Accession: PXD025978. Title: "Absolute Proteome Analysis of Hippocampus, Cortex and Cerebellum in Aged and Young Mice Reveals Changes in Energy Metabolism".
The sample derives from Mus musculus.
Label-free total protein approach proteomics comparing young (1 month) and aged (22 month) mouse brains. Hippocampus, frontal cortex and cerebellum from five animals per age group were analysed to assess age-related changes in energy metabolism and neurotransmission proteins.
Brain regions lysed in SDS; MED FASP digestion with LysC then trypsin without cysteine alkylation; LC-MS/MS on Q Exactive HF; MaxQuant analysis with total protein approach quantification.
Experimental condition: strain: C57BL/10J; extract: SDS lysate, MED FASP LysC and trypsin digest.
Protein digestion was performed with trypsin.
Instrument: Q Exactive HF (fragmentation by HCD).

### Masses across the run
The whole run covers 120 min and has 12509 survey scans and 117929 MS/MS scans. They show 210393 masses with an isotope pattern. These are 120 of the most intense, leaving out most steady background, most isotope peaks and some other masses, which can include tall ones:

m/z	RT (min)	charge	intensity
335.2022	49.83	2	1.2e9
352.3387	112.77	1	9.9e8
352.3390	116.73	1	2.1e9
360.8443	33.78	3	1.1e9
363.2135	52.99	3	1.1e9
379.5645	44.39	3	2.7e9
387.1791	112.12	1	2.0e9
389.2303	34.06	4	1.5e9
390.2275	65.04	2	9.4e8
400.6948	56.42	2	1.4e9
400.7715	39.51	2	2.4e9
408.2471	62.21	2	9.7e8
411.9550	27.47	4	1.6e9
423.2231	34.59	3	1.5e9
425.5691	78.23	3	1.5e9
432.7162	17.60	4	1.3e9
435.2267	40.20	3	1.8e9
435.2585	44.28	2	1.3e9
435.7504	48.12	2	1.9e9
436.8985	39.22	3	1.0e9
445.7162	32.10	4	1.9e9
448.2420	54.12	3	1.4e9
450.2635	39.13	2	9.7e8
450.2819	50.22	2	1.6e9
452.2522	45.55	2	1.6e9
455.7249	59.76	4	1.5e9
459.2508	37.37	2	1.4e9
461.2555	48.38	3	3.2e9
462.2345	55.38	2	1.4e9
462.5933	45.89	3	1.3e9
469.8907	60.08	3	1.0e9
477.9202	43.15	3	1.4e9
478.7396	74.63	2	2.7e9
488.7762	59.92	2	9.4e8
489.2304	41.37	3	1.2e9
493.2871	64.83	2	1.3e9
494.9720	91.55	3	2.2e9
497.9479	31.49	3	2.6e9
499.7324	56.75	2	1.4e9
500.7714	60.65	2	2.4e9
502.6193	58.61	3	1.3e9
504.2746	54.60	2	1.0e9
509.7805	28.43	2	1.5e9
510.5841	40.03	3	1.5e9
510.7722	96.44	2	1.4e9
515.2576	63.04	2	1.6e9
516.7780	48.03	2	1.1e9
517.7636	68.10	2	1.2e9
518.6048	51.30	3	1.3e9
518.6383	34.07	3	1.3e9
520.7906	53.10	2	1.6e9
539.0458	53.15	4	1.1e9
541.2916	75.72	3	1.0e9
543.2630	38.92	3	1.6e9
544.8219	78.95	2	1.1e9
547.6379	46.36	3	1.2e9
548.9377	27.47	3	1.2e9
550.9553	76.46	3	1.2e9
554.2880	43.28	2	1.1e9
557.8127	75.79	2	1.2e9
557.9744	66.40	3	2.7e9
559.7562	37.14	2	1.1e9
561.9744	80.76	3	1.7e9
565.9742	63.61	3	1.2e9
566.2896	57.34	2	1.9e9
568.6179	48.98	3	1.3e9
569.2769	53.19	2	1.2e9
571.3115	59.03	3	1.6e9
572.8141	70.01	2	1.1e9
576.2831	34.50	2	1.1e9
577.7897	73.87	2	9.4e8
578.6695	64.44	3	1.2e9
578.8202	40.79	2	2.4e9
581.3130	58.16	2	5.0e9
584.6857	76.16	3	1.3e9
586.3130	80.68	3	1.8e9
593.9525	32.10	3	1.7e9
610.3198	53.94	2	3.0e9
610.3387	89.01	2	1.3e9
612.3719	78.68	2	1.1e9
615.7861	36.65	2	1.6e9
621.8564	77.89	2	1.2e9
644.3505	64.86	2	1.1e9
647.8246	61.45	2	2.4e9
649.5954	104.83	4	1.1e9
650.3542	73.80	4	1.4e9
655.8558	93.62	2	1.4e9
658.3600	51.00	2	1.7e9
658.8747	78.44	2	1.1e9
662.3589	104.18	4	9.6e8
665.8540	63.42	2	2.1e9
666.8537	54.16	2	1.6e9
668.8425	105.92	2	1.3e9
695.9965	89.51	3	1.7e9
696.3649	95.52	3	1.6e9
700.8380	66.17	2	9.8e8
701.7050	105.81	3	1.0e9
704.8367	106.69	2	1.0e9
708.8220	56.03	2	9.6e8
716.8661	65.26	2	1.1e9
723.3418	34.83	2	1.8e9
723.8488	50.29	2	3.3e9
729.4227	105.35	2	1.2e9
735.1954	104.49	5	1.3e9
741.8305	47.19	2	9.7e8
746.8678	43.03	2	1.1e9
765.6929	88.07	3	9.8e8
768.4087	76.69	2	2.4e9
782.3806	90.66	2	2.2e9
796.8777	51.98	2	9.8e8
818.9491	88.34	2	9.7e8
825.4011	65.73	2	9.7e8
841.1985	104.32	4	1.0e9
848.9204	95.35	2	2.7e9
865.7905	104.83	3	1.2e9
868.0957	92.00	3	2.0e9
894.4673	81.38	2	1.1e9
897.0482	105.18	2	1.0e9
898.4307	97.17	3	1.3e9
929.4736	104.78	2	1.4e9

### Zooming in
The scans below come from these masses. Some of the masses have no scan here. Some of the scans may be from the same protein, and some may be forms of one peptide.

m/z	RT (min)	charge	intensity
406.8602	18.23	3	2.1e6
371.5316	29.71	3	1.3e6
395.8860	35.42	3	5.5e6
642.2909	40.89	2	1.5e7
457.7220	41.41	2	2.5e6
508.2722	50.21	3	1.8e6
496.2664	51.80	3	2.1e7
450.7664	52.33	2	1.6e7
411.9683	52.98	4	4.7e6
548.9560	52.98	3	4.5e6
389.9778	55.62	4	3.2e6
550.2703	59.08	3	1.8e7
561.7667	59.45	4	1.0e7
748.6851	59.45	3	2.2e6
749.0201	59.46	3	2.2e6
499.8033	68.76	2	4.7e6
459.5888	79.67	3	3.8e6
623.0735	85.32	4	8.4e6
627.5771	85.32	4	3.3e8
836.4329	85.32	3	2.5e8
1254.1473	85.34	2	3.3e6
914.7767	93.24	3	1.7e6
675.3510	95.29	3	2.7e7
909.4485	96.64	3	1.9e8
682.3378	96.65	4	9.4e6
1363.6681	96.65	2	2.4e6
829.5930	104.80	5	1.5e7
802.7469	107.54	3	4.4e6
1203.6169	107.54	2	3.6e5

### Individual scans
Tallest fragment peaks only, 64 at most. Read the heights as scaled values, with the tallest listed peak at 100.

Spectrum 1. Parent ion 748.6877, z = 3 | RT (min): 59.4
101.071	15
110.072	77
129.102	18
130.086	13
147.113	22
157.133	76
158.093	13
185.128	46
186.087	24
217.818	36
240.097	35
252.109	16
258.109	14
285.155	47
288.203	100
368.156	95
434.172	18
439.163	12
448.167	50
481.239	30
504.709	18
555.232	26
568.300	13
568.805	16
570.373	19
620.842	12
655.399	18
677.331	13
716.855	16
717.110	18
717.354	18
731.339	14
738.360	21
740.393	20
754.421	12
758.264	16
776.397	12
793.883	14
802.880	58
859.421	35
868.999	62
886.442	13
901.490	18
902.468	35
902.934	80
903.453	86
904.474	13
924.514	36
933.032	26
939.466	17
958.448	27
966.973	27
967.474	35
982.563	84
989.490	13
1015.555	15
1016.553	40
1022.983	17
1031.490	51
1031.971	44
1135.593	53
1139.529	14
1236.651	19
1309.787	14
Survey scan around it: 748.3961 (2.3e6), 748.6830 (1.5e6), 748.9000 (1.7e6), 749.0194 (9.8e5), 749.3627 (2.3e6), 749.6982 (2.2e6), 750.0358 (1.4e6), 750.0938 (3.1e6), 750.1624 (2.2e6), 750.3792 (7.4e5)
Interpreted peaks: y1 147.113 | y10 1135.593 | y10++ 568.300 | y11 1236.651 | b2 252.109 | b7 758.264 | b8++ 448.167 | b9++ 504.709 | b10++ 555.232 | y1-H2O 129.102 | y1-NH3 130.086 | b8-H2O++ 439.163 | immonium H 110.072 | y10++ iso1 568.805
Candidate: HNNCMASHLTPAVYARLCDK
Reliability: 0.90
From: Creatine kinase U-type, mitochondrial (Ckmt1, P30275)

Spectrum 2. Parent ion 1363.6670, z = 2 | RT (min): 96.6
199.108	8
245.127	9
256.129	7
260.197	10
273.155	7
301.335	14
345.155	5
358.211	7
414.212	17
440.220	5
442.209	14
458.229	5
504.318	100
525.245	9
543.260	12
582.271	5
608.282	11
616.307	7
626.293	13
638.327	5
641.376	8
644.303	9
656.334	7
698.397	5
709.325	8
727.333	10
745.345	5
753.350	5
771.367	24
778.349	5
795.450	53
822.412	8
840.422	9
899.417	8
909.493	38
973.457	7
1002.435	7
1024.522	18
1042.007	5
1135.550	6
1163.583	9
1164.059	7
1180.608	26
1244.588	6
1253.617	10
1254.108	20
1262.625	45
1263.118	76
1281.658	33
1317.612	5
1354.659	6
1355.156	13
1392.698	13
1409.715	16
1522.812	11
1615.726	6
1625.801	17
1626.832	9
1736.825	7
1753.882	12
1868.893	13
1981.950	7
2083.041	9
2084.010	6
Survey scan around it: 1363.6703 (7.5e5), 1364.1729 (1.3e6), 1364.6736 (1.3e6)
Interpreted peaks: y2 260.197 | y4 504.318 | y5 641.376 | y6 698.397 | y7 795.450 | y8 909.493 | y9 1024.522 | y11 1180.608 | y12 1281.658 | y13 1409.715 | y14 1522.812 | y15 1625.801 | y16 1753.882 | y17 1868.893 | y19 2083.041 | y19++ 1042.007 | y21++ 1163.583 | y23++ 1262.625 | b5 458.229 | b6 644.303 | b7 745.345 | b9 973.457 | b12 1317.612 | y13-NH3 1392.698 | y16-NH3 1736.825 | y23-H2O++ 1253.617 | y23-NH3++ 1254.108 | b5-H2O 440.220 | b6-H2O 626.293 | b7-H2O 727.333 | b8-H2O 840.422 | a6 616.307 | p-H2O++ 1354.659 | p-NH3++ 1355.156 | internal TP 199.108 | internal PF 245.127 | internal PTG 256.129 | internal TGW 345.155 | internal PFI 358.211 | internal PTGW 442.209 | internal PTGWTL 656.334 | y23++ iso1 1263.118
Candidate: TTPTGWTLDQCIQTGVDNPGHPFIK
Reliability: 0.99
From: Creatine kinase U-type, mitochondrial (Ckmt1, P30275)

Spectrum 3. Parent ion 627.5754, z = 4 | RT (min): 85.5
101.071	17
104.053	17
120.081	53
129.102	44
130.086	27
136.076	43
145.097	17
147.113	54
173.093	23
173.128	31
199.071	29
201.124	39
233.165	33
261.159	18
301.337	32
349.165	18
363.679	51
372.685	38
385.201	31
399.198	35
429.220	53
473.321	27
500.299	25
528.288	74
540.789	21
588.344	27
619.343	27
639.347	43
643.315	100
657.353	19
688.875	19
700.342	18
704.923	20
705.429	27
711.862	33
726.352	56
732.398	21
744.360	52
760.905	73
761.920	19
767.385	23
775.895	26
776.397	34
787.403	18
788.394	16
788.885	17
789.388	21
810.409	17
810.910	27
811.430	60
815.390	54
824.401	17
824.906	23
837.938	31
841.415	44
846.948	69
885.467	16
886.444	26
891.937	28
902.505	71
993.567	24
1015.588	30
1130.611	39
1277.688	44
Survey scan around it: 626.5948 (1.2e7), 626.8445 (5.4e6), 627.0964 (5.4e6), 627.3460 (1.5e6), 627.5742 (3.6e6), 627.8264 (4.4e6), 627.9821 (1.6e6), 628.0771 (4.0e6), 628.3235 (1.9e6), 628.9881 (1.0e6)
Interpreted peaks: y1 147.113 | y4 473.321 | y5 588.344 | y8 902.505 | y9 1015.588 | y10 1130.611 | y11 1277.688 | y11++ 639.347 | y12++ 688.875 | y13++ 732.398 | y14++ 760.905 | y15++ 811.430 | y16++ 846.948 | b5 429.220 | b6 528.288 | b7 643.315 | b8 744.360 | b8++ 372.685 | b9 815.390 | b10 886.444 | y1-H2O 129.102 | y1-NH3 130.086 | y8-NH3 885.467 | y16-H2O++ 837.938 | b8-H2O 726.352 | b8-H2O++ 363.679 | b9-H2O++ 399.198 | a9 787.403 | internal TA-CO 145.097 | internal TA 173.093 | internal IS-CO 173.128 | internal IS 201.124 | immonium F 120.081
Candidate: RGTGGVDTAATGSVFDISNLDRLGK
Reliability: 0.99
From: Creatine kinase U-type, mitochondrial (Ckmt1, P30275)

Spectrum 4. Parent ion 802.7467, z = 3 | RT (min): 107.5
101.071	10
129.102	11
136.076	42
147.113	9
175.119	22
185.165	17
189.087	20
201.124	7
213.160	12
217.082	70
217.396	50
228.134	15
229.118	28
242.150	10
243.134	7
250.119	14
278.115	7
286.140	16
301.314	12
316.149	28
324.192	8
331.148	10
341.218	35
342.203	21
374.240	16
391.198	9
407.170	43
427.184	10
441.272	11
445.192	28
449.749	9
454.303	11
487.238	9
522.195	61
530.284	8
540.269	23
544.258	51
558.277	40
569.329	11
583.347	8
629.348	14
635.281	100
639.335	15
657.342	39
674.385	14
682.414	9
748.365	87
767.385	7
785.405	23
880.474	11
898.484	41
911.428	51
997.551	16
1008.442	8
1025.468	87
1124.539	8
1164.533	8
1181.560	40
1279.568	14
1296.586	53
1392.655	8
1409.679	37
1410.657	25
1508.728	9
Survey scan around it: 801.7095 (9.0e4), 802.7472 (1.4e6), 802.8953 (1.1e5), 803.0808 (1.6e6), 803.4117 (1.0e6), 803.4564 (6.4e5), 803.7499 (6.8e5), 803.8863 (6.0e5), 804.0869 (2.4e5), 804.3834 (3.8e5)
Interpreted peaks: y1 175.119 | y3 407.170 | y4 522.195 | y5 635.281 | y6 748.365 | y7 911.428 | y8 1025.468 | y9 1124.539 | y10 1181.560 | y11 1296.586 | y12 1409.679 | y13 1508.728 | b2 217.082 | b3 316.149 | b4 445.192 | b5 558.277 | b6 657.342 | b7 785.405 | b8 898.484 | b9 997.551 | y8-NH3 1008.442 | y10-NH3 1164.533 | y11-NH3 1279.568 | y12-NH3 1392.655 | b4-H2O 427.184 | b5-H2O 540.269 | b6-H2O 639.335 | b7-H2O 767.385 | b8-H2O 880.474 | a2 189.087 | a5 530.284 | a6 629.348 | internal LV-CO 185.165 | internal EV-CO 201.124 | internal LV 213.160 | internal VQ 228.134 | internal EV 229.118 | internal QL 242.150 | internal EL 243.134 | internal NY-CO 250.119 | internal NY 278.115 | internal IDG 286.140 | internal VEL-H2O 324.192 | internal LVQ 341.218 | internal VEL 342.203 | internal NYL 391.198 | internal VELV 441.272 | internal LVQL 454.303 | immonium Q 101.071 | immonium Y 136.076
Candidate: SEVELVQLVIDGVNYLIDCER
Reliability: 0.99
From: Creatine kinase U-type, mitochondrial (Ckmt1, P30275)

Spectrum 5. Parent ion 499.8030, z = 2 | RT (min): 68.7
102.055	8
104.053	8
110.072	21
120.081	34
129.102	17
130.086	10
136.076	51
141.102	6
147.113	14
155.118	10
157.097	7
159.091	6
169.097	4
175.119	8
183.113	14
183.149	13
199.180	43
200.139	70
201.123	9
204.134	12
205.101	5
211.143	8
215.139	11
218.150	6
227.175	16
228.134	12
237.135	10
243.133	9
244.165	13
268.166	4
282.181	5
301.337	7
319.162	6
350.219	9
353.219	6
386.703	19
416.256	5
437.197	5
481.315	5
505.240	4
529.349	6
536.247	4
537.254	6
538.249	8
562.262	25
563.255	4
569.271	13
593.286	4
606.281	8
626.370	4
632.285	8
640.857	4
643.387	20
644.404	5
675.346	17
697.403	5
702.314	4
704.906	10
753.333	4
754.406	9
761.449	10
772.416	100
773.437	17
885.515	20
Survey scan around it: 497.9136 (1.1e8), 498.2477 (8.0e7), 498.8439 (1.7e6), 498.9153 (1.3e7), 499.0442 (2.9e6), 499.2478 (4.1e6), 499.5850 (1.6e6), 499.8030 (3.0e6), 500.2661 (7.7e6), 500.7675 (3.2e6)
Interpreted peaks: y3 416.256 | y4 529.349 | y5 643.387 | y6 772.416 | y7 885.515 | b2 227.175 | y2-NH3 243.133 | y5-NH3 626.370 | y6-H2O 754.406 | a2 199.180 | immonium E 102.055
Candidate: ILENLRLQ
Reliability: 0.99
From: Creatine kinase U-type, mitochondrial (Ckmt1, P30275) (or a close relative)

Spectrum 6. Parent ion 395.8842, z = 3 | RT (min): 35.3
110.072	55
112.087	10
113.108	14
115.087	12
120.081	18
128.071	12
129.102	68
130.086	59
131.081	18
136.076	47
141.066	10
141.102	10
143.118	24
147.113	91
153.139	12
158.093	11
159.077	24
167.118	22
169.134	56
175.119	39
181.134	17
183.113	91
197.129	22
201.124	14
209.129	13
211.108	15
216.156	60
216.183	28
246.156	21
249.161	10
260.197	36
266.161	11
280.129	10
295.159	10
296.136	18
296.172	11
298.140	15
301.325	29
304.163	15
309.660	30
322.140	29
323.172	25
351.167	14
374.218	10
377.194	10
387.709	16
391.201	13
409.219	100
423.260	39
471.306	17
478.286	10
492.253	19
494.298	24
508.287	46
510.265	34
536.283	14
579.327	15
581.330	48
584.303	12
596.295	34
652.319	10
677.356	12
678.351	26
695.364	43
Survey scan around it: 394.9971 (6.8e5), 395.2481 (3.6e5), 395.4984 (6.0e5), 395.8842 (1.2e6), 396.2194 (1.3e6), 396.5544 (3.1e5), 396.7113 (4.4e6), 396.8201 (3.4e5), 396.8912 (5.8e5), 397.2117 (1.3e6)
Interpreted peaks: y1 175.119 | y2 246.156 | y4 508.287 | y5 579.327 | b2 159.077 | b3 296.136 | b4 409.219 | b5 510.265 | b6++ 304.163 | b7 678.351 | y1-NH3 158.093 | b2-H2O 141.066 | b5-H2O 492.253 | b6-H2O++ 295.159 | a2 131.081 | immonium H 110.072 | immonium R-NH3 112.087 | immonium Y 136.076
Candidate: ASHLTPAVYAR
Reliability: 0.99
From: Creatine kinase U-type, mitochondrial (Ckmt1, P30275)

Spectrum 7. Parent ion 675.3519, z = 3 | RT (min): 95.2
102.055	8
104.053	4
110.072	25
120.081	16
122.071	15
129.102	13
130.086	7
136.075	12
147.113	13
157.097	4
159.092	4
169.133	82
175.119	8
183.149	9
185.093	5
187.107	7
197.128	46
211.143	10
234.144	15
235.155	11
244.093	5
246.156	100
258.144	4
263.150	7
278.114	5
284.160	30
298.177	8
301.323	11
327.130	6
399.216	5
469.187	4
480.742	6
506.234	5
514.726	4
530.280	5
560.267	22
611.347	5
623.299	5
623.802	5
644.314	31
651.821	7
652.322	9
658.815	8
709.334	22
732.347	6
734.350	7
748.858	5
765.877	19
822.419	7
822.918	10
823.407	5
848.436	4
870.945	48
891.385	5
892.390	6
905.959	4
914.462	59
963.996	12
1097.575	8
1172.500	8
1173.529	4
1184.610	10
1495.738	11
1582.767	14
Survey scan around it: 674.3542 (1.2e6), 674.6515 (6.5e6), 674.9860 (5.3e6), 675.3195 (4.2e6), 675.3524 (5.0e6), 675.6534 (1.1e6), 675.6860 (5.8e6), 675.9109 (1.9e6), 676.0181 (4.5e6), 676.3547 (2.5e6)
Interpreted peaks: y1 175.119 | y2 246.156 | y5 644.314 | y11++ 623.299 | y12++ 658.815 | y13++ 709.334 | y14++ 765.877 | y15++ 822.419 | y16++ 870.945 | y17++ 914.462 | y18++ 963.996 | b2 197.128 | b3 284.160 | a2 169.133 | internal SP-CO 157.097 | internal PL-CO 183.149 | internal SP 185.093 | internal VS 187.107 | internal PL 211.143 | internal SPL 298.177 | immonium M 104.053 | immonium W 159.092 | y11++ iso1 623.802 | y15++ iso1 822.918
Candidate: PVSPLLTAAGMARDWPDAR
Reliability: 0.99
From: Creatine kinase U-type, mitochondrial (Ckmt1, P30275)

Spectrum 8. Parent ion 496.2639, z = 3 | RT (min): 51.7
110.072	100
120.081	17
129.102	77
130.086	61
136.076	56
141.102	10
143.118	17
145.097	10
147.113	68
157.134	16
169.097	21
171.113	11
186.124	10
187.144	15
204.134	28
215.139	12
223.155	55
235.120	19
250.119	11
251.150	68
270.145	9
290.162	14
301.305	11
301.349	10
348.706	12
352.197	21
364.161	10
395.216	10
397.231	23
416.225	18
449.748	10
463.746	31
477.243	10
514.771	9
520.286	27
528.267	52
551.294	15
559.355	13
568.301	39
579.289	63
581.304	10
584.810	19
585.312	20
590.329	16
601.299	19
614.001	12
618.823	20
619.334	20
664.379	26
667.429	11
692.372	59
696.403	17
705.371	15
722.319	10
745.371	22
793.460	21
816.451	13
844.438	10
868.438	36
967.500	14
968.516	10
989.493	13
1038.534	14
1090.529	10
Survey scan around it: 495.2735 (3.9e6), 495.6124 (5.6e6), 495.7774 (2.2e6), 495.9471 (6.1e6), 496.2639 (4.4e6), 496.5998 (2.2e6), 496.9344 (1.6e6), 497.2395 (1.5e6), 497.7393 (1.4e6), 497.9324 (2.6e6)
Interpreted peaks: y1 147.113 | y6 705.371 | y7 868.438 | y8 967.500 | y9 1038.534 | y10++ 568.301 | y11++ 618.823 | b2 251.150 | b3 352.197 | b5 520.286 | y1-H2O 129.102 | y1-NH3 130.086 | a2 223.155 | internal TPA 270.145 | immonium H 110.072 | immonium Y 136.076
Candidate: HLTPAVYARLCDK
Reliability: 0.99
From: Creatine kinase U-type, mitochondrial (Ckmt1, P30275)

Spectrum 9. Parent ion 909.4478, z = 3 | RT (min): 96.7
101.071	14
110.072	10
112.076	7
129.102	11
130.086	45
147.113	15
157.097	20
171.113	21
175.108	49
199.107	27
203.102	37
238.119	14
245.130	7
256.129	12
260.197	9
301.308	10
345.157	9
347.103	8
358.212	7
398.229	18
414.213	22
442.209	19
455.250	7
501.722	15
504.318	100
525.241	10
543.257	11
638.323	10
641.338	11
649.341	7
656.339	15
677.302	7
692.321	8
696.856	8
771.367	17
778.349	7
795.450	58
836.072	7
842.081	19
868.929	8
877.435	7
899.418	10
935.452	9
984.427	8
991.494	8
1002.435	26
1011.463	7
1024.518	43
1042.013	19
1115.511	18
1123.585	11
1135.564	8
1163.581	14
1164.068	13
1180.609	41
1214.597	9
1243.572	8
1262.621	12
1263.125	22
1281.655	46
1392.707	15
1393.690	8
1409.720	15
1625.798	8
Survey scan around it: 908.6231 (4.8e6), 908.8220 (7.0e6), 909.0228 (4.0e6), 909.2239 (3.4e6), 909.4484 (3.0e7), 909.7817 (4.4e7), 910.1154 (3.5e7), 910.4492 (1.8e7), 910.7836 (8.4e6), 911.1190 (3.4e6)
The same neutral mass as scan 2, in a different charge state and at about the same time. Shared peaks include that scan's y7, y9, y11, y12, y13, y15, y19++ and y23++.
Interpreted peaks: y1 147.113 | y2 260.197 | y4 504.318 | y7 795.450 | y7++ 398.229 | y8++ 455.250 | y9 1024.518 | y10 1123.585 | y11 1180.609 | y12 1281.655 | y12++ 641.338 | y13 1409.720 | y15 1625.798 | y16++ 877.435 | y18++ 991.494 | y19++ 1042.013 | y23++ 1262.621 | y23+++ 842.081 | b2 203.102 | y1-H2O 129.102 | y1-NH3 130.086 | y13-NH3++ 696.856 | y16-NH3++ 868.929 | a2 175.108 | internal GV 157.097 | internal TP-CO 171.113 | internal TP 199.107 | internal PTG-H2O 238.119 | internal PF 245.130 | internal PTG 256.129 | internal TGW 345.157 | internal DQC 347.103 | internal PFI 358.212 | internal PTGW 442.209 | internal PTGWT 543.257 | internal PGHPFI 649.341 | internal PTGWTL 656.339 | immonium Q 101.071 | immonium H 110.072 | y23++ iso1 1263.125
Candidate: TTPTGWTLDQCIQTGVDNPGHPFIK
Reliability: 0.99
From: Creatine kinase U-type, mitochondrial (Ckmt1, P30275)

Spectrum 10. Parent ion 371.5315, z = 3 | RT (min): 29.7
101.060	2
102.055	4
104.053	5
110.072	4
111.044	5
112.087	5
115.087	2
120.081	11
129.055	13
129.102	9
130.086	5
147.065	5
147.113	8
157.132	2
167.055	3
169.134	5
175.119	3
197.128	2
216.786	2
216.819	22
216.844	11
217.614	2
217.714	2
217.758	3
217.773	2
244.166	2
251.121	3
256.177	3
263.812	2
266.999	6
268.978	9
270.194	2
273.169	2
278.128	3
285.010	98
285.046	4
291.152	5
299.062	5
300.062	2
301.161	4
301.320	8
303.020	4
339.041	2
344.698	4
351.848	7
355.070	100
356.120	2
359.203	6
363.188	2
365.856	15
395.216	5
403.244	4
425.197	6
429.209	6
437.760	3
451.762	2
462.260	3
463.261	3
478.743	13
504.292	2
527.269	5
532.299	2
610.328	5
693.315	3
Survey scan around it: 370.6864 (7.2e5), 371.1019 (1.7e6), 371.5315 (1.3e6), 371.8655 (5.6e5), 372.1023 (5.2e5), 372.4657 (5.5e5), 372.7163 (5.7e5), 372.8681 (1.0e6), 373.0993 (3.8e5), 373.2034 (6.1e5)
Interpreted peaks: y1 175.119 | y2 278.128 | y3 425.197 | y4++ 291.152 | y6++ 429.209 | y7++ 478.743 | b2 256.177 | b3 403.244 | b5++ 344.698 | y5-NH3 693.315 | b2-NH3++ 120.081 | p-NH3+++ 365.856 | immonium E 102.055 | immonium R-NH3 112.087
Candidate: RVFERFCR
Reliability: 0.99
From: Creatine kinase U-type, mitochondrial (Ckmt1, P30275) (or a close relative)

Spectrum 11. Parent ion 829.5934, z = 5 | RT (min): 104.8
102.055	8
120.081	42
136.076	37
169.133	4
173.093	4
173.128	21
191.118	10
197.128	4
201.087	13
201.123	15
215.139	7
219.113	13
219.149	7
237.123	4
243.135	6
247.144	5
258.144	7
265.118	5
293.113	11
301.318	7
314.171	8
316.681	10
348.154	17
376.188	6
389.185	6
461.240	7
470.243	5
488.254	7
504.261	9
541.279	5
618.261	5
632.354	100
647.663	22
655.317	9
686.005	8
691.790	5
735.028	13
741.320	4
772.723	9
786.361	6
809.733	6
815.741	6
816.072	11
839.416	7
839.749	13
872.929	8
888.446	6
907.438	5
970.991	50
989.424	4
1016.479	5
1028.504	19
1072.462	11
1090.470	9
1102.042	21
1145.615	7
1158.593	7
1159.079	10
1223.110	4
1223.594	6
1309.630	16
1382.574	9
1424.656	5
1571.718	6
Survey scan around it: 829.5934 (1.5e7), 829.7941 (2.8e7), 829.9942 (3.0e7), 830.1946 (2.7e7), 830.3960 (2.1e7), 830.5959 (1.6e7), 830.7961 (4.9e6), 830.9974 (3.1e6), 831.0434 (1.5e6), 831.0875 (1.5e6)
Interpreted peaks: y5 632.354 | y5++ 316.681 | y14++ 872.929 | y16++ 970.991 | y16+++ 647.663 | y17++ 1028.504 | y17+++ 686.005 | y18++ 1102.042 | y18+++ 735.028 | y19+++ 772.723 | y20++ 1223.110 | y20+++ 815.741 | y21+++ 839.416 | y22+++ 888.446 | b2 201.123 | b3 258.144 | b4 389.185 | b5 488.254 | b10 989.424 | b11 1090.470 | b13 1382.574 | b5-H2O 470.243 | b6-H2O 541.279 | b11-H2O 1072.462 | a2 173.128 | internal PV-CO 169.133 | internal AE-CO 173.093 | internal FA-CO 191.118 | internal PV 197.128 | internal AE 201.087 | internal EL-CO 215.139 | internal FA 219.113 | internal VF-CO 219.149 | internal TY-CO 237.123 | internal EL 243.135 | internal VF 247.144 | internal TY 265.118 | internal YE 293.113 | internal AEL 314.171 | internal FAE 348.154 | internal EVF 376.188 | internal FAEL 461.240 | immonium E 102.055 | immonium F 120.081 | immonium Y 136.076 | y20+++ iso1 816.072 | y21+++ iso1 839.749
Candidate: TVGMVAGDEETYEVFAELFDPVIQERHNGYDPRTMK
Reliability: 0.90
From: Creatine kinase U-type, mitochondrial (Ckmt1, P30275)

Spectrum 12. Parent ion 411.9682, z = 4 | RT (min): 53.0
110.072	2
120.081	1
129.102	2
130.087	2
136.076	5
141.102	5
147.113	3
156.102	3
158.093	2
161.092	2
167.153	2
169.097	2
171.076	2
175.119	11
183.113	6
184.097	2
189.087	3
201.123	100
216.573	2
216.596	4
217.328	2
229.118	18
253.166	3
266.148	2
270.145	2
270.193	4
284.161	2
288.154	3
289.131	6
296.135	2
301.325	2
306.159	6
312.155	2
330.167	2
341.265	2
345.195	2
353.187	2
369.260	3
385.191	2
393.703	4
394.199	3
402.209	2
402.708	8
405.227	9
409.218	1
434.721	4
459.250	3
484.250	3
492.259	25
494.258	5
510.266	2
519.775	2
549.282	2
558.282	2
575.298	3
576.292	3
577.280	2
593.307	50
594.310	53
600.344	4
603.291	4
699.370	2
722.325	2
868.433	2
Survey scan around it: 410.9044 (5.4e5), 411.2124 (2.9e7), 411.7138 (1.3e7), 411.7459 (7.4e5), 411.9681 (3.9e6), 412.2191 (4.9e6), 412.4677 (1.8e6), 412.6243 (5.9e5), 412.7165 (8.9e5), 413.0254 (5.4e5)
Relative to scan 8, this peptide measures about 158.07 Da heavier. The peaks in common include scan 8's y1 and y7. Moved by the same mass: that scan's b2 to 409.218 (b4 here), b3 to 510.266 (b5 here).
Interpreted peaks: y1 147.113 | y6++ 353.187 | y7 868.433 | y7++ 434.721 | y8++ 484.250 | y9++ 519.775 | b3 296.135 | b4 409.218 | b5 510.266 | y1-H2O 129.102 | y1-NH3 130.087 | b5-H2O 492.259 | immonium H 110.072 | immonium Y 136.076
Candidate: ASHLTPAVYARLCDK
Reliability: 0.90
From: Creatine kinase U-type, mitochondrial (Ckmt1, P30275)

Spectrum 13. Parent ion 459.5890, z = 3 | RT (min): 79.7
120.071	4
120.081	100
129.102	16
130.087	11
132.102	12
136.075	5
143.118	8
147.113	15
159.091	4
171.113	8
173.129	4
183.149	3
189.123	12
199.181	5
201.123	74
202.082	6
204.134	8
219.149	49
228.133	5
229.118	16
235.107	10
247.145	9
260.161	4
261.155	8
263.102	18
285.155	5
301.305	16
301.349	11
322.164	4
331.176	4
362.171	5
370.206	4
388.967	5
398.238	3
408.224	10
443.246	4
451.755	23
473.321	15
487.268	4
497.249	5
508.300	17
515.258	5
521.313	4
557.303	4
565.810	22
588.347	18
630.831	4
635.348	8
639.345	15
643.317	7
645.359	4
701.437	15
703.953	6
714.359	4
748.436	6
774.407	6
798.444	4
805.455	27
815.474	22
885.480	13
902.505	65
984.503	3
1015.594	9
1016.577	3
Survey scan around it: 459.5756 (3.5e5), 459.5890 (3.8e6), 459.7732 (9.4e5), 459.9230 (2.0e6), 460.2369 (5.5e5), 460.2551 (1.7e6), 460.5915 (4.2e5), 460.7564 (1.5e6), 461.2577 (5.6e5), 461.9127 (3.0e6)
Relative to scan 3, the neutral mass is about 1130.53 Da lighter. Shared peaks include that scan's y1, y4, y5, y8, y9 and y11++.
Interpreted peaks: y1 147.113 | y2 204.134 | y4 473.321 | y5 588.347 | y6 701.437 | y7 815.474 | y8 902.505 | y8++ 451.755 | y9 1015.594 | y9++ 508.300 | y10++ 565.810 | y11++ 639.345 | b2 247.145 | b3 362.171 | y1-H2O 129.102 | y1-NH3 130.087 | y7-NH3 798.444 | y8-NH3 885.480 | y8-NH3++ 443.246 | y10-NH3++ 557.303 | y11-NH3++ 630.831 | a2 219.149 | internal LG-CO 143.118 | internal LG 171.113 | internal IS-CO 173.129 | internal IS 201.123 | internal SN 202.082 | internal NL 228.133 | internal DI 229.118 | internal FD-CO 235.107 | internal FD 263.102 | immonium F 120.081
Candidate: VFDISNLDRLGK
Reliability: 0.99
From: Creatine kinase U-type, mitochondrial (Ckmt1, P30275)

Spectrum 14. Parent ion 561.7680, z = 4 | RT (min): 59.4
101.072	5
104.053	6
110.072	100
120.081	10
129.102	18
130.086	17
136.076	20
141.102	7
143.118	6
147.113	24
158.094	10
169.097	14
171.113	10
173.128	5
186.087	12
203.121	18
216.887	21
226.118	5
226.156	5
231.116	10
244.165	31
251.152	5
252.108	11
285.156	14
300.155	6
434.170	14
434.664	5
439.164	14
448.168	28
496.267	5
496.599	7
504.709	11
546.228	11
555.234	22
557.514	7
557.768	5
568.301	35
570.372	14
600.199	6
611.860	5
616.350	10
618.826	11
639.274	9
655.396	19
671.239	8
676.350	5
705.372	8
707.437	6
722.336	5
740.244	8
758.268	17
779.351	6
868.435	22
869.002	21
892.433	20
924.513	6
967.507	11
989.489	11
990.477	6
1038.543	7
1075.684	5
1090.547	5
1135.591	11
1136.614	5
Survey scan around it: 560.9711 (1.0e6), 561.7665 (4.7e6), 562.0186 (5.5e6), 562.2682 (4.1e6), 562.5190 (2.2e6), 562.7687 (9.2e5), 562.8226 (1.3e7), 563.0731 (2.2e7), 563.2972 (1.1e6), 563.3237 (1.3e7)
The same neutral mass as scan 1, at another charge and at about the same time. Shared peaks include scan 1's b2, b7, b8++, b9++, b10++, y1, y10 and y10++.
Interpreted peaks: y1 147.113 | y6 705.372 | y7 868.435 | y8 967.507 | y9 1038.543 | y10 1135.591 | y10++ 568.301 | y11++ 618.826 | y13+++ 496.267 | b2 252.108 | b5 600.199 | b6 671.239 | b7 758.268 | b8++ 448.168 | b9++ 504.709 | b10++ 555.234 | b12++ 639.274 | y1-H2O 129.102 | y1-NH3 130.086 | b8-H2O++ 439.164 | b10-H2O++ 546.228 | p-NH3++++ 557.514 | internal PA-CO 141.102 | internal AV-CO 143.118 | internal PA 169.097 | internal AV 171.113 | internal HL 251.152 | immonium M 104.053 | immonium H 110.072 | immonium Y 136.076 | y13+++ iso1 496.599 | p-NH3++++ iso1 557.768
Candidate: HNNCMASHLTPAVYARLCDK
Reliability: 0.99
From: Creatine kinase U-type, mitochondrial (Ckmt1, P30275)

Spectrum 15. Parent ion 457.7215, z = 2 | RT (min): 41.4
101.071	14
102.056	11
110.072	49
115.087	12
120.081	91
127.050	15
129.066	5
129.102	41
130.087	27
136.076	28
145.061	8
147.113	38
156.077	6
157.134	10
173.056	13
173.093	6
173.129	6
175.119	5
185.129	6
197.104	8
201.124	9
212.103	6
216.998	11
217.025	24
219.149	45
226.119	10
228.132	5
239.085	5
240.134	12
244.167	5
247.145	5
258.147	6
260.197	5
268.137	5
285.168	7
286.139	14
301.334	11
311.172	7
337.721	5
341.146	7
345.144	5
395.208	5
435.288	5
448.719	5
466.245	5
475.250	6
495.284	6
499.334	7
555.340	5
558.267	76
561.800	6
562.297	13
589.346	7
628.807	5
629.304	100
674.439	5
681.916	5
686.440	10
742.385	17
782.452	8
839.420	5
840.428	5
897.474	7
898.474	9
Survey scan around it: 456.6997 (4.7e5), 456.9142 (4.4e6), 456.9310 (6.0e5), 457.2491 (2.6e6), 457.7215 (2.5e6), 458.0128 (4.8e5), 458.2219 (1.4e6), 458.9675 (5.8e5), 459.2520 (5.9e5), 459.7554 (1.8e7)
Interpreted peaks: y2 345.144 | y4 558.267 | y5 629.304 | y6 742.385 | b2 173.056 | b3 286.139 | a2 145.061 | a3 258.147 | p-H2O++ 448.719 | internal AGR 285.168 | immonium Y 136.076
Candidate: GDLAGRYY
Reliability: 0.95
From: Creatine kinase U-type, mitochondrial (Ckmt1, P30275) (or a close relative)

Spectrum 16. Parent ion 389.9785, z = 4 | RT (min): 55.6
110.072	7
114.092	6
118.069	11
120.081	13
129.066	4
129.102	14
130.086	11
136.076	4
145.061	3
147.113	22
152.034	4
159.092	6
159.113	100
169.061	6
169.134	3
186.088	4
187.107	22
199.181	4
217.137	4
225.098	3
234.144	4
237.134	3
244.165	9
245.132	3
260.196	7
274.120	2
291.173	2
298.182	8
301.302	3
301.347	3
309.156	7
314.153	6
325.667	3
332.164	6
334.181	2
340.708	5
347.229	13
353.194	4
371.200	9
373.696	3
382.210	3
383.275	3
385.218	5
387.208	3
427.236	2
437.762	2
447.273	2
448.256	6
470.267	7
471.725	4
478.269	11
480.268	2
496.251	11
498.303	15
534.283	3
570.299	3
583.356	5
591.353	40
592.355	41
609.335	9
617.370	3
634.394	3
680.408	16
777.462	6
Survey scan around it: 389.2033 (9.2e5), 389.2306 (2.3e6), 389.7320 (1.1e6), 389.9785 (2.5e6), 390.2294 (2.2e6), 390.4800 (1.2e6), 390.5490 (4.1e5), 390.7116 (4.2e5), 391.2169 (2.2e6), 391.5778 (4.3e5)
Interpreted peaks: y1 147.113 | y2 234.144 | y3 371.200 | y4 470.267 | y5 583.356 | y6 680.408 | y6++ 340.708 | y7 777.462 | y8++ 437.762 | b2 186.088 | b5 570.299 | y1-H2O 129.102 | y1-NH3 130.086 | y3-H2O 353.194 | b2-NH3 169.061 | b7-NH3++ 382.210 | internal IRI 383.275 | internal DIR 385.218 | internal PLVH 447.273 | internal DIRI 498.303 | immonium H 110.072
Candidate: GQDIRIPPPLVHSK
Reliability: 0.99
From: Creatine kinase U-type, mitochondrial (Ckmt1, P30275)

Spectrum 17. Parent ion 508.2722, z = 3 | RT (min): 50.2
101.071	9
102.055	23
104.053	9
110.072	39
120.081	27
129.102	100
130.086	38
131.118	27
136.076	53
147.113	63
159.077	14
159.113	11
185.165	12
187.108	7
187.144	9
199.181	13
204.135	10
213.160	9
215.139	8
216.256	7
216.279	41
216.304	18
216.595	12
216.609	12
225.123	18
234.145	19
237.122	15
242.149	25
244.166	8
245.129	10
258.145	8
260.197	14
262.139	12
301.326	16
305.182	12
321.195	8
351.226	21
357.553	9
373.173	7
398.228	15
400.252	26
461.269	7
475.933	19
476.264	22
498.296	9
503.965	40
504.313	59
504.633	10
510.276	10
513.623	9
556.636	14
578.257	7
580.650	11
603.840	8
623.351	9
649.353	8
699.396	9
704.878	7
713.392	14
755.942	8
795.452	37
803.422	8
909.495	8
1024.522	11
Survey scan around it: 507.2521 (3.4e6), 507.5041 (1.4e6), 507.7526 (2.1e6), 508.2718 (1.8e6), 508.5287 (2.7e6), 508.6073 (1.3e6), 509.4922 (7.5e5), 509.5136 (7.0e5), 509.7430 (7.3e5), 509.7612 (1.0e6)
Relative to scan 2, this peptide measures about 1203.52 Da lighter. The peaks in common include scan 2's y2, y4, y7, y8 and y9.
Interpreted peaks: y1 147.113 | y2 260.197 | y3++ 204.135 | y4 504.313 | y5++ 321.195 | y7 795.452 | y7++ 398.228 | y8 909.495 | y9 1024.522 | b2 242.149 | y1-H2O 129.102 | y1-NH3 130.086 | b2-NH3 225.123 | internal TGV 258.145 | internal TGVD 373.173 | immonium Q 101.071 | immonium H 110.072 | immonium F 120.081
Candidate: IQTGVDNPGHPFIK
Reliability: 0.99
From: Creatine kinase U-type, mitochondrial (Ckmt1, P30275) (or a close relative)

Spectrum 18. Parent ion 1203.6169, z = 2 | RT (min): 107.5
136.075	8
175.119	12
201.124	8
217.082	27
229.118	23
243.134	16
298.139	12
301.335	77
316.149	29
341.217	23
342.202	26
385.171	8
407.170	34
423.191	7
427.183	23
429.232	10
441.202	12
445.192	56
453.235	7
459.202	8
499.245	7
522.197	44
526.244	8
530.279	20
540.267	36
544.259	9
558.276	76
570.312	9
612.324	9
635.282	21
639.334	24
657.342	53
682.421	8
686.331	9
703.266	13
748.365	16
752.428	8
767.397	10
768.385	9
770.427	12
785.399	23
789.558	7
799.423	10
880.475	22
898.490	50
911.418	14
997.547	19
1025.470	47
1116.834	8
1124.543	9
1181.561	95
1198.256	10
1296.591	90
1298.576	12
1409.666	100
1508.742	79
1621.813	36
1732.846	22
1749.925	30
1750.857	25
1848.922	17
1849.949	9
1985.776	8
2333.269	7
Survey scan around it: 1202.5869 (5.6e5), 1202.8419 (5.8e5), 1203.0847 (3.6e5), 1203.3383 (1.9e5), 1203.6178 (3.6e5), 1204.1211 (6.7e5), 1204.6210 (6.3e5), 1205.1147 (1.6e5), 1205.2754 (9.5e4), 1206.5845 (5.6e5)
The same neutral mass as scan 4, in a different charge state and at about the same time. Recurring here: scan 4's y6, y7, y8, y9, y10, y11, y12 and y13.
Interpreted peaks: y1 175.119 | y3 407.170 | y4 522.197 | y5 635.282 | y6 748.365 | y7 911.418 | y8 1025.470 | y9 1124.543 | y10 1181.561 | y11 1296.591 | y12 1409.666 | y13 1508.742 | y14 1621.813 | b2 217.082 | b3 316.149 | b4 445.192 | b5 558.276 | b6 657.342 | b7 785.399 | b8 898.490 | b9 997.547 | y15-NH3 1732.846 | b3-H2O 298.139 | b4-H2O 427.183 | b5-H2O 540.267 | b6-H2O 639.334 | b7-H2O 767.397 | b7-NH3 768.385 | b8-H2O 880.475 | a5 530.279 | internal EV-CO 201.124 | internal EV 229.118 | internal EL 243.134 | internal LVQ 341.217 | internal VEL 342.202 | immonium Y 136.075
Candidate: SEVELVQLVIDGVNYLIDCER
Reliability: 0.99
From: Creatine kinase U-type, mitochondrial (Ckmt1, P30275)

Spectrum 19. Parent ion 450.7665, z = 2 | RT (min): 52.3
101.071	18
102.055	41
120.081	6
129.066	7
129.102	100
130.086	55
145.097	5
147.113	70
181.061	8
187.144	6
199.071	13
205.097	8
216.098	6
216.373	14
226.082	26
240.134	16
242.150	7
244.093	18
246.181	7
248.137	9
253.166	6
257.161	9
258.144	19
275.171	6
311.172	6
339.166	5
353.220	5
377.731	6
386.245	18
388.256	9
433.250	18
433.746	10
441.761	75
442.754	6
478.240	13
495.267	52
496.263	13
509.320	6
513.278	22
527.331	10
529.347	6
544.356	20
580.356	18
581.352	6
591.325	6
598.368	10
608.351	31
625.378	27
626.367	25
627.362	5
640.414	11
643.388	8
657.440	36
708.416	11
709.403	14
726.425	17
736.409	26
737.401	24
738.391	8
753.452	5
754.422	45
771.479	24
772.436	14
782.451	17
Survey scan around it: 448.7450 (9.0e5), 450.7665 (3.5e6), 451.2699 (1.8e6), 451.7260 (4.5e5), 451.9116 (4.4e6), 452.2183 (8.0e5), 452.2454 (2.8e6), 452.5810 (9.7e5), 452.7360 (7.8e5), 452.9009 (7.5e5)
Interpreted peaks: y1 147.113 | y2 275.171 | y3 388.256 | y4 544.356 | y5 657.440 | y6 771.479 | y6++ 386.245 | b2 244.093 | b4 513.278 | b5 626.367 | b6 754.422 | y1-H2O 129.102 | y1-NH3 130.086 | y2-H2O 257.161 | y2-NH3 258.144 | y4-NH3 527.331 | y5-NH3 640.414 | y6-NH3++ 377.731 | b2-H2O 226.082 | b3-H2O 339.166 | b4-H2O 495.267 | b4-H2O++ 248.137 | b5-H2O 608.351 | b6-H2O 736.409 | b6-NH3 737.401 | a1 102.055 | a2 216.098 | a5 598.368 | a6 726.425 | p-H2O++ 441.761 | internal LQ 242.150 | immonium Q 101.071
Candidate: ENLRLQK
Reliability: 0.98
From: Creatine kinase U-type, mitochondrial (Ckmt1, P30275) (or a close relative)

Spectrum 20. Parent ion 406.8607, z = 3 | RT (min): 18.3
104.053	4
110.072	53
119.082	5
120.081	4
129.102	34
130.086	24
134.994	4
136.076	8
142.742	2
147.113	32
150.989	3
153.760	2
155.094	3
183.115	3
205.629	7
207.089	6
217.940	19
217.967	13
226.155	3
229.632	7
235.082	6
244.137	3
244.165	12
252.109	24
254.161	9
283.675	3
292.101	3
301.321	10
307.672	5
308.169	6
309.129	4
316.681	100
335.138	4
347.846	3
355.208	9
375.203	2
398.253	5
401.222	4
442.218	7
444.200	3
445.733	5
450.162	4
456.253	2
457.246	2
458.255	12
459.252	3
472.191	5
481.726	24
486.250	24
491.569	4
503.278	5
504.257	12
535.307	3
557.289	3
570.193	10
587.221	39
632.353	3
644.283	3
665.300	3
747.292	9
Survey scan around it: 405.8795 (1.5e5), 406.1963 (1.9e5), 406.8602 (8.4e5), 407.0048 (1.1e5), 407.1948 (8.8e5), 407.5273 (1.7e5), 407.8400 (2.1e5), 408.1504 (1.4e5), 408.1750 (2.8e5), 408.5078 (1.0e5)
Interpreted peaks: y1 147.113 | y4 535.307 | y5 632.353 | y5++ 316.681 | b2 252.109 | b3 309.129 | b4 472.191 | b5 587.221 | y1-H2O 129.102 | y1-NH3 130.086 | y5-H2O++ 307.672 | y5-NH3++ 308.169 | b2-NH3 235.082 | b3-NH3 292.101 | b5-NH3 570.193 | a4 444.200 | internal PR 254.161 | internal NGY 335.138 | internal PRT 355.208 | internal NGYD 450.162 | internal PRTM 486.250 | immonium M 104.053 | immonium H 110.072 | immonium Y 136.076
Candidate: HNGYDPRTMK
Reliability: 0.99
From: Creatine kinase U-type, mitochondrial (Ckmt1, P30275)

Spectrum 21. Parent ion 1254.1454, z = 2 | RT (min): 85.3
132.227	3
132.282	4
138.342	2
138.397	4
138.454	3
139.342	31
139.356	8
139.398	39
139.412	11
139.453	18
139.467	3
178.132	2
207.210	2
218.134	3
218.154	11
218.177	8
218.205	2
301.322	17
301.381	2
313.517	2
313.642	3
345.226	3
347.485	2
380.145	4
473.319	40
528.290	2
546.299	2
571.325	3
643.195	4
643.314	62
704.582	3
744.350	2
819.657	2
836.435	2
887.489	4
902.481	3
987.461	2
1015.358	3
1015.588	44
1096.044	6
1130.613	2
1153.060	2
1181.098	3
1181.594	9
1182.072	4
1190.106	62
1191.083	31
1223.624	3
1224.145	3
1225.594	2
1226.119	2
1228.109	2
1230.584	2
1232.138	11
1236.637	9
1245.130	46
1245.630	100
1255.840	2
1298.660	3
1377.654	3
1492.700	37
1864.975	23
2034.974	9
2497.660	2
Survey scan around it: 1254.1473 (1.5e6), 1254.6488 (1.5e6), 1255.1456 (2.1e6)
Same neutral mass as scan 3, at another charge and at about the same time. Shared peaks include scan 3's b6, b7, b8, y4, y9 and y10.
Interpreted peaks: y4 473.319 | y9 1015.588 | y10 1130.613 | y18 1864.975 | b6 528.290 | b7 643.314 | b8 744.350 | b15 1377.654 | b16 1492.700 | b21 2034.974 | b22++ 1096.044 | b24++ 1181.098 | y5-NH3 571.325 | p-H2O++ 1245.130 | p-NH3++ 1245.630
Candidate: RGTGGVDTAATGSVFDISNLDRLGK
Reliability: 0.90
From: Creatine kinase U-type, mitochondrial (Ckmt1, P30275)

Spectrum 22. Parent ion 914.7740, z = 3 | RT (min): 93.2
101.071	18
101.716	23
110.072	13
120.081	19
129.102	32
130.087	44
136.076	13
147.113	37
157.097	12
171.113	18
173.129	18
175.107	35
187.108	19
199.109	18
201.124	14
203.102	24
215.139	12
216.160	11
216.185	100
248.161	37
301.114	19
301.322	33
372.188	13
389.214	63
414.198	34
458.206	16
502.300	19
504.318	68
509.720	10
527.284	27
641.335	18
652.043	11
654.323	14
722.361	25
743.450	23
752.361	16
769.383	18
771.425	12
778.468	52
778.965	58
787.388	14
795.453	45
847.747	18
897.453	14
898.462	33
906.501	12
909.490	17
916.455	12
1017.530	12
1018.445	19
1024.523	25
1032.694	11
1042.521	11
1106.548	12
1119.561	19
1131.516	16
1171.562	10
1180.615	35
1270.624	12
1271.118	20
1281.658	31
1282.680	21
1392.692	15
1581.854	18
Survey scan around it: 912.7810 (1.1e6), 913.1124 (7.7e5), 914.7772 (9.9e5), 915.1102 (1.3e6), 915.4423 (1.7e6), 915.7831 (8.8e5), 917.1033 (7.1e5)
Interpreted peaks: y1 147.113 | y4 504.318 | y7 795.453 | y8 909.490 | y9 1024.523 | y11 1180.615 | y12 1281.658 | y12++ 641.335 | y21++ 1171.562 | y23++ 1270.624 | b2 203.102 | y1-H2O 129.102 | y1-NH3 130.087 | y13-NH3 1392.692 | a2 175.107 | internal PTGW[Oxidation] 458.206 | immonium Q 101.071 | immonium H 110.072 | immonium F 120.081 | y23++ iso1 1271.118
Candidate: TTPTGW[Oxidation]TLDQCIQTGVDNPGHPFIK
Reliability: 0.35
From: Creatine kinase U-type, mitochondrial (Ckmt1, P30275), if the peptide is right

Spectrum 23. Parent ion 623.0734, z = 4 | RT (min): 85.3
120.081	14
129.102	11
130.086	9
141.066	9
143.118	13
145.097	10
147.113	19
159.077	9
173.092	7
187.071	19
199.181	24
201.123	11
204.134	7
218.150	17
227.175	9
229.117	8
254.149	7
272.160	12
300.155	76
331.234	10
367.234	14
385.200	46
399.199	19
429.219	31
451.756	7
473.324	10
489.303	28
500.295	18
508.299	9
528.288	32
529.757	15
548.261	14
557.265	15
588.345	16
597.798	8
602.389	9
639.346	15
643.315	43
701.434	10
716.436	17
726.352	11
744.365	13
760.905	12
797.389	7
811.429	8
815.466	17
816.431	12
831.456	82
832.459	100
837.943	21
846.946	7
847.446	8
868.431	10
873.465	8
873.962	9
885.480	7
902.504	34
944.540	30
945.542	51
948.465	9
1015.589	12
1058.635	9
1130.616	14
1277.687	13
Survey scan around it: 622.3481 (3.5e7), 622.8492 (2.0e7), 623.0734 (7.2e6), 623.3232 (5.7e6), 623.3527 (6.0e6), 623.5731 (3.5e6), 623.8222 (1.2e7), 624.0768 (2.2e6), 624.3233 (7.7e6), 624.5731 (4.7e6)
Interpreted peaks: y1 147.113 | y2 204.134 | y5 588.345 | y6 701.434 | y7 815.466 | y8 902.504 | y8++ 451.756 | y9 1015.589 | y9++ 508.299 | y10 1130.616 | y11 1277.687 | y11++ 639.346 | y14++ 760.905 | y15++ 811.429 | y16++ 846.946 | b5 429.219 | b6 528.288 | b7 643.315 | b8 726.352 | b9 797.389 | b9++ 399.199 | b10 868.431 | b13++ 557.265 | y1-H2O 129.102 | y1-NH3 130.086 | y8-NH3 885.480 | y16-H2O++ 837.943 | y17-H2O++ 873.465 | b13-H2O++ 548.261 | b14-H2O++ 597.798 | a6 500.295 | immonium F 120.081 | y16++ iso1 847.446 | y17-H2O++ iso1 873.962
Candidate: RGTGGVDT[Dehydrated]AATGSVFDISNLDRLGK
Reliability: 0.25
From: Creatine kinase U-type, mitochondrial (Ckmt1, P30275), if the peptide is right

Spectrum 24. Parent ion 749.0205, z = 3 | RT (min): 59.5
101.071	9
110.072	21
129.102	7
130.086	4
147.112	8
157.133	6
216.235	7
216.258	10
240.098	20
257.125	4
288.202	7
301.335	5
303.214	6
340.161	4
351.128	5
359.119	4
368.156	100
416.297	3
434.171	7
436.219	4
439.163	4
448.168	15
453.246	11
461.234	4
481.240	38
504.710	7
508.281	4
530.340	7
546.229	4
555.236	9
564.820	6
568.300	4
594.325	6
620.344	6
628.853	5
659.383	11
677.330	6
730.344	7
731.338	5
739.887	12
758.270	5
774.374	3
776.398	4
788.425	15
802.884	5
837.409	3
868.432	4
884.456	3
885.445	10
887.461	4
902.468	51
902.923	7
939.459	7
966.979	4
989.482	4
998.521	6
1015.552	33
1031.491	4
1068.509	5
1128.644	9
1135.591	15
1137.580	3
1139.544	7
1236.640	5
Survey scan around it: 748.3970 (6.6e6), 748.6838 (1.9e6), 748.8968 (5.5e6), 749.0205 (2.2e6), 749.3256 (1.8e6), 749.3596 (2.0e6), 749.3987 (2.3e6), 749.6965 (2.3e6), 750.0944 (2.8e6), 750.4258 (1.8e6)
Interpreted peaks: y1 147.112 | y7 868.432 | y10 1135.591 | y10++ 568.300 | y11 1236.640 | b7 758.270 | b8++ 448.168 | b9++ 504.710 | b10++ 555.236 | y1-H2O 129.102 | y1-NH3 130.086 | b8-H2O++ 439.163 | b10-H2O++ 546.229 | immonium H 110.072
Candidate: HNNCMASHLTPAVYARLCDK via the M+1 peak
Reliability: 0.85
From: Creatine kinase U-type, mitochondrial (Ckmt1, P30275)

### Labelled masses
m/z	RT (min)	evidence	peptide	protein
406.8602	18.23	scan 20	HNGYDPRTMK	Ckmt1
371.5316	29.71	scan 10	RVFERFCR	Ckmt1 (or a close relative)
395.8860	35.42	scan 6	ASHLTPAVYAR	Ckmt1
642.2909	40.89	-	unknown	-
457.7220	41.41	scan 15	GDLAGRYY	Ckmt1 (or a close relative)
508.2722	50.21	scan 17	IQTGVDNPGHPFIK	Ckmt1 (or a close relative)
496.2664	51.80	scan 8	HLTPAVYARLCDK	Ckmt1
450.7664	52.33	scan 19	ENLRLQK	Ckmt1 (or a close relative)
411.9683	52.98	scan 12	ASHLTPAVYARLCDK	Ckmt1
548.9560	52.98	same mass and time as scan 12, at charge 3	ASHLTPAVYARLCDK	Ckmt1
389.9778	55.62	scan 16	GQDIRIPPPLVHSK	Ckmt1
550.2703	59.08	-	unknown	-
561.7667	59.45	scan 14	HNNCMASHLTPAVYARLCDK	Ckmt1
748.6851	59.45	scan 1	HNNCMASHLTPAVYARLCDK	Ckmt1
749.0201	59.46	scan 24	HNNCMASHLTPAVYARLCDK via the M+1 peak	Ckmt1
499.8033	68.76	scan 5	ILENLRLQ	Ckmt1 (or a close relative)
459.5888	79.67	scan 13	VFDISNLDRLGK	Ckmt1
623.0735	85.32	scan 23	RGTGGVDT[Dehydrated]AATGSVFDISNLDRLGK (only a guess)	Ckmt1, if the peptide is right
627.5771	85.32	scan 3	RGTGGVDTAATGSVFDISNLDRLGK	Ckmt1
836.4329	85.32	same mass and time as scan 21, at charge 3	RGTGGVDTAATGSVFDISNLDRLGK	Ckmt1
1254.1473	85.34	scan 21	RGTGGVDTAATGSVFDISNLDRLGK	Ckmt1
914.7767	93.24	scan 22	TTPTGW[Oxidation]TLDQCIQTGVDNPGHPFIK (only a guess)	Ckmt1, if the peptide is right
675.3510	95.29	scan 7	PVSPLLTAAGMARDWPDAR	Ckmt1
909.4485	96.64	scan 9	TTPTGWTLDQCIQTGVDNPGHPFIK	Ckmt1
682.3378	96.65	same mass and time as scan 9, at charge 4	TTPTGWTLDQCIQTGVDNPGHPFIK	Ckmt1
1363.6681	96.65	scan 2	TTPTGWTLDQCIQTGVDNPGHPFIK	Ckmt1
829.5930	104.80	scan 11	TVGMVAGDEETYEVFAELFDPVIQERHNGYDPRTMK	Ckmt1
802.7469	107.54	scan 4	SEVELVQLVIDGVNYLIDCER	Ckmt1
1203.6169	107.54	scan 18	SEVELVQLVIDGVNYLIDCER	Ckmt1

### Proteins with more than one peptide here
- Scans 1, 2, 3, 4, 5, 6, 7, 8, 9, 10, 11, 12, 13, 14, 15, 16, 17, 18, 19, 20, 21 and 24: 17 peptides of Creatine kinase U-type, mitochondrial (Ckmt1, P30275). These scans cover residues 60-140, 201-208, 231-249, 282-289, 345-399 and 404-417 of its 418 residues. 5 of the peptides could also come from a close relative. Scans 22 and 23 may belong here too.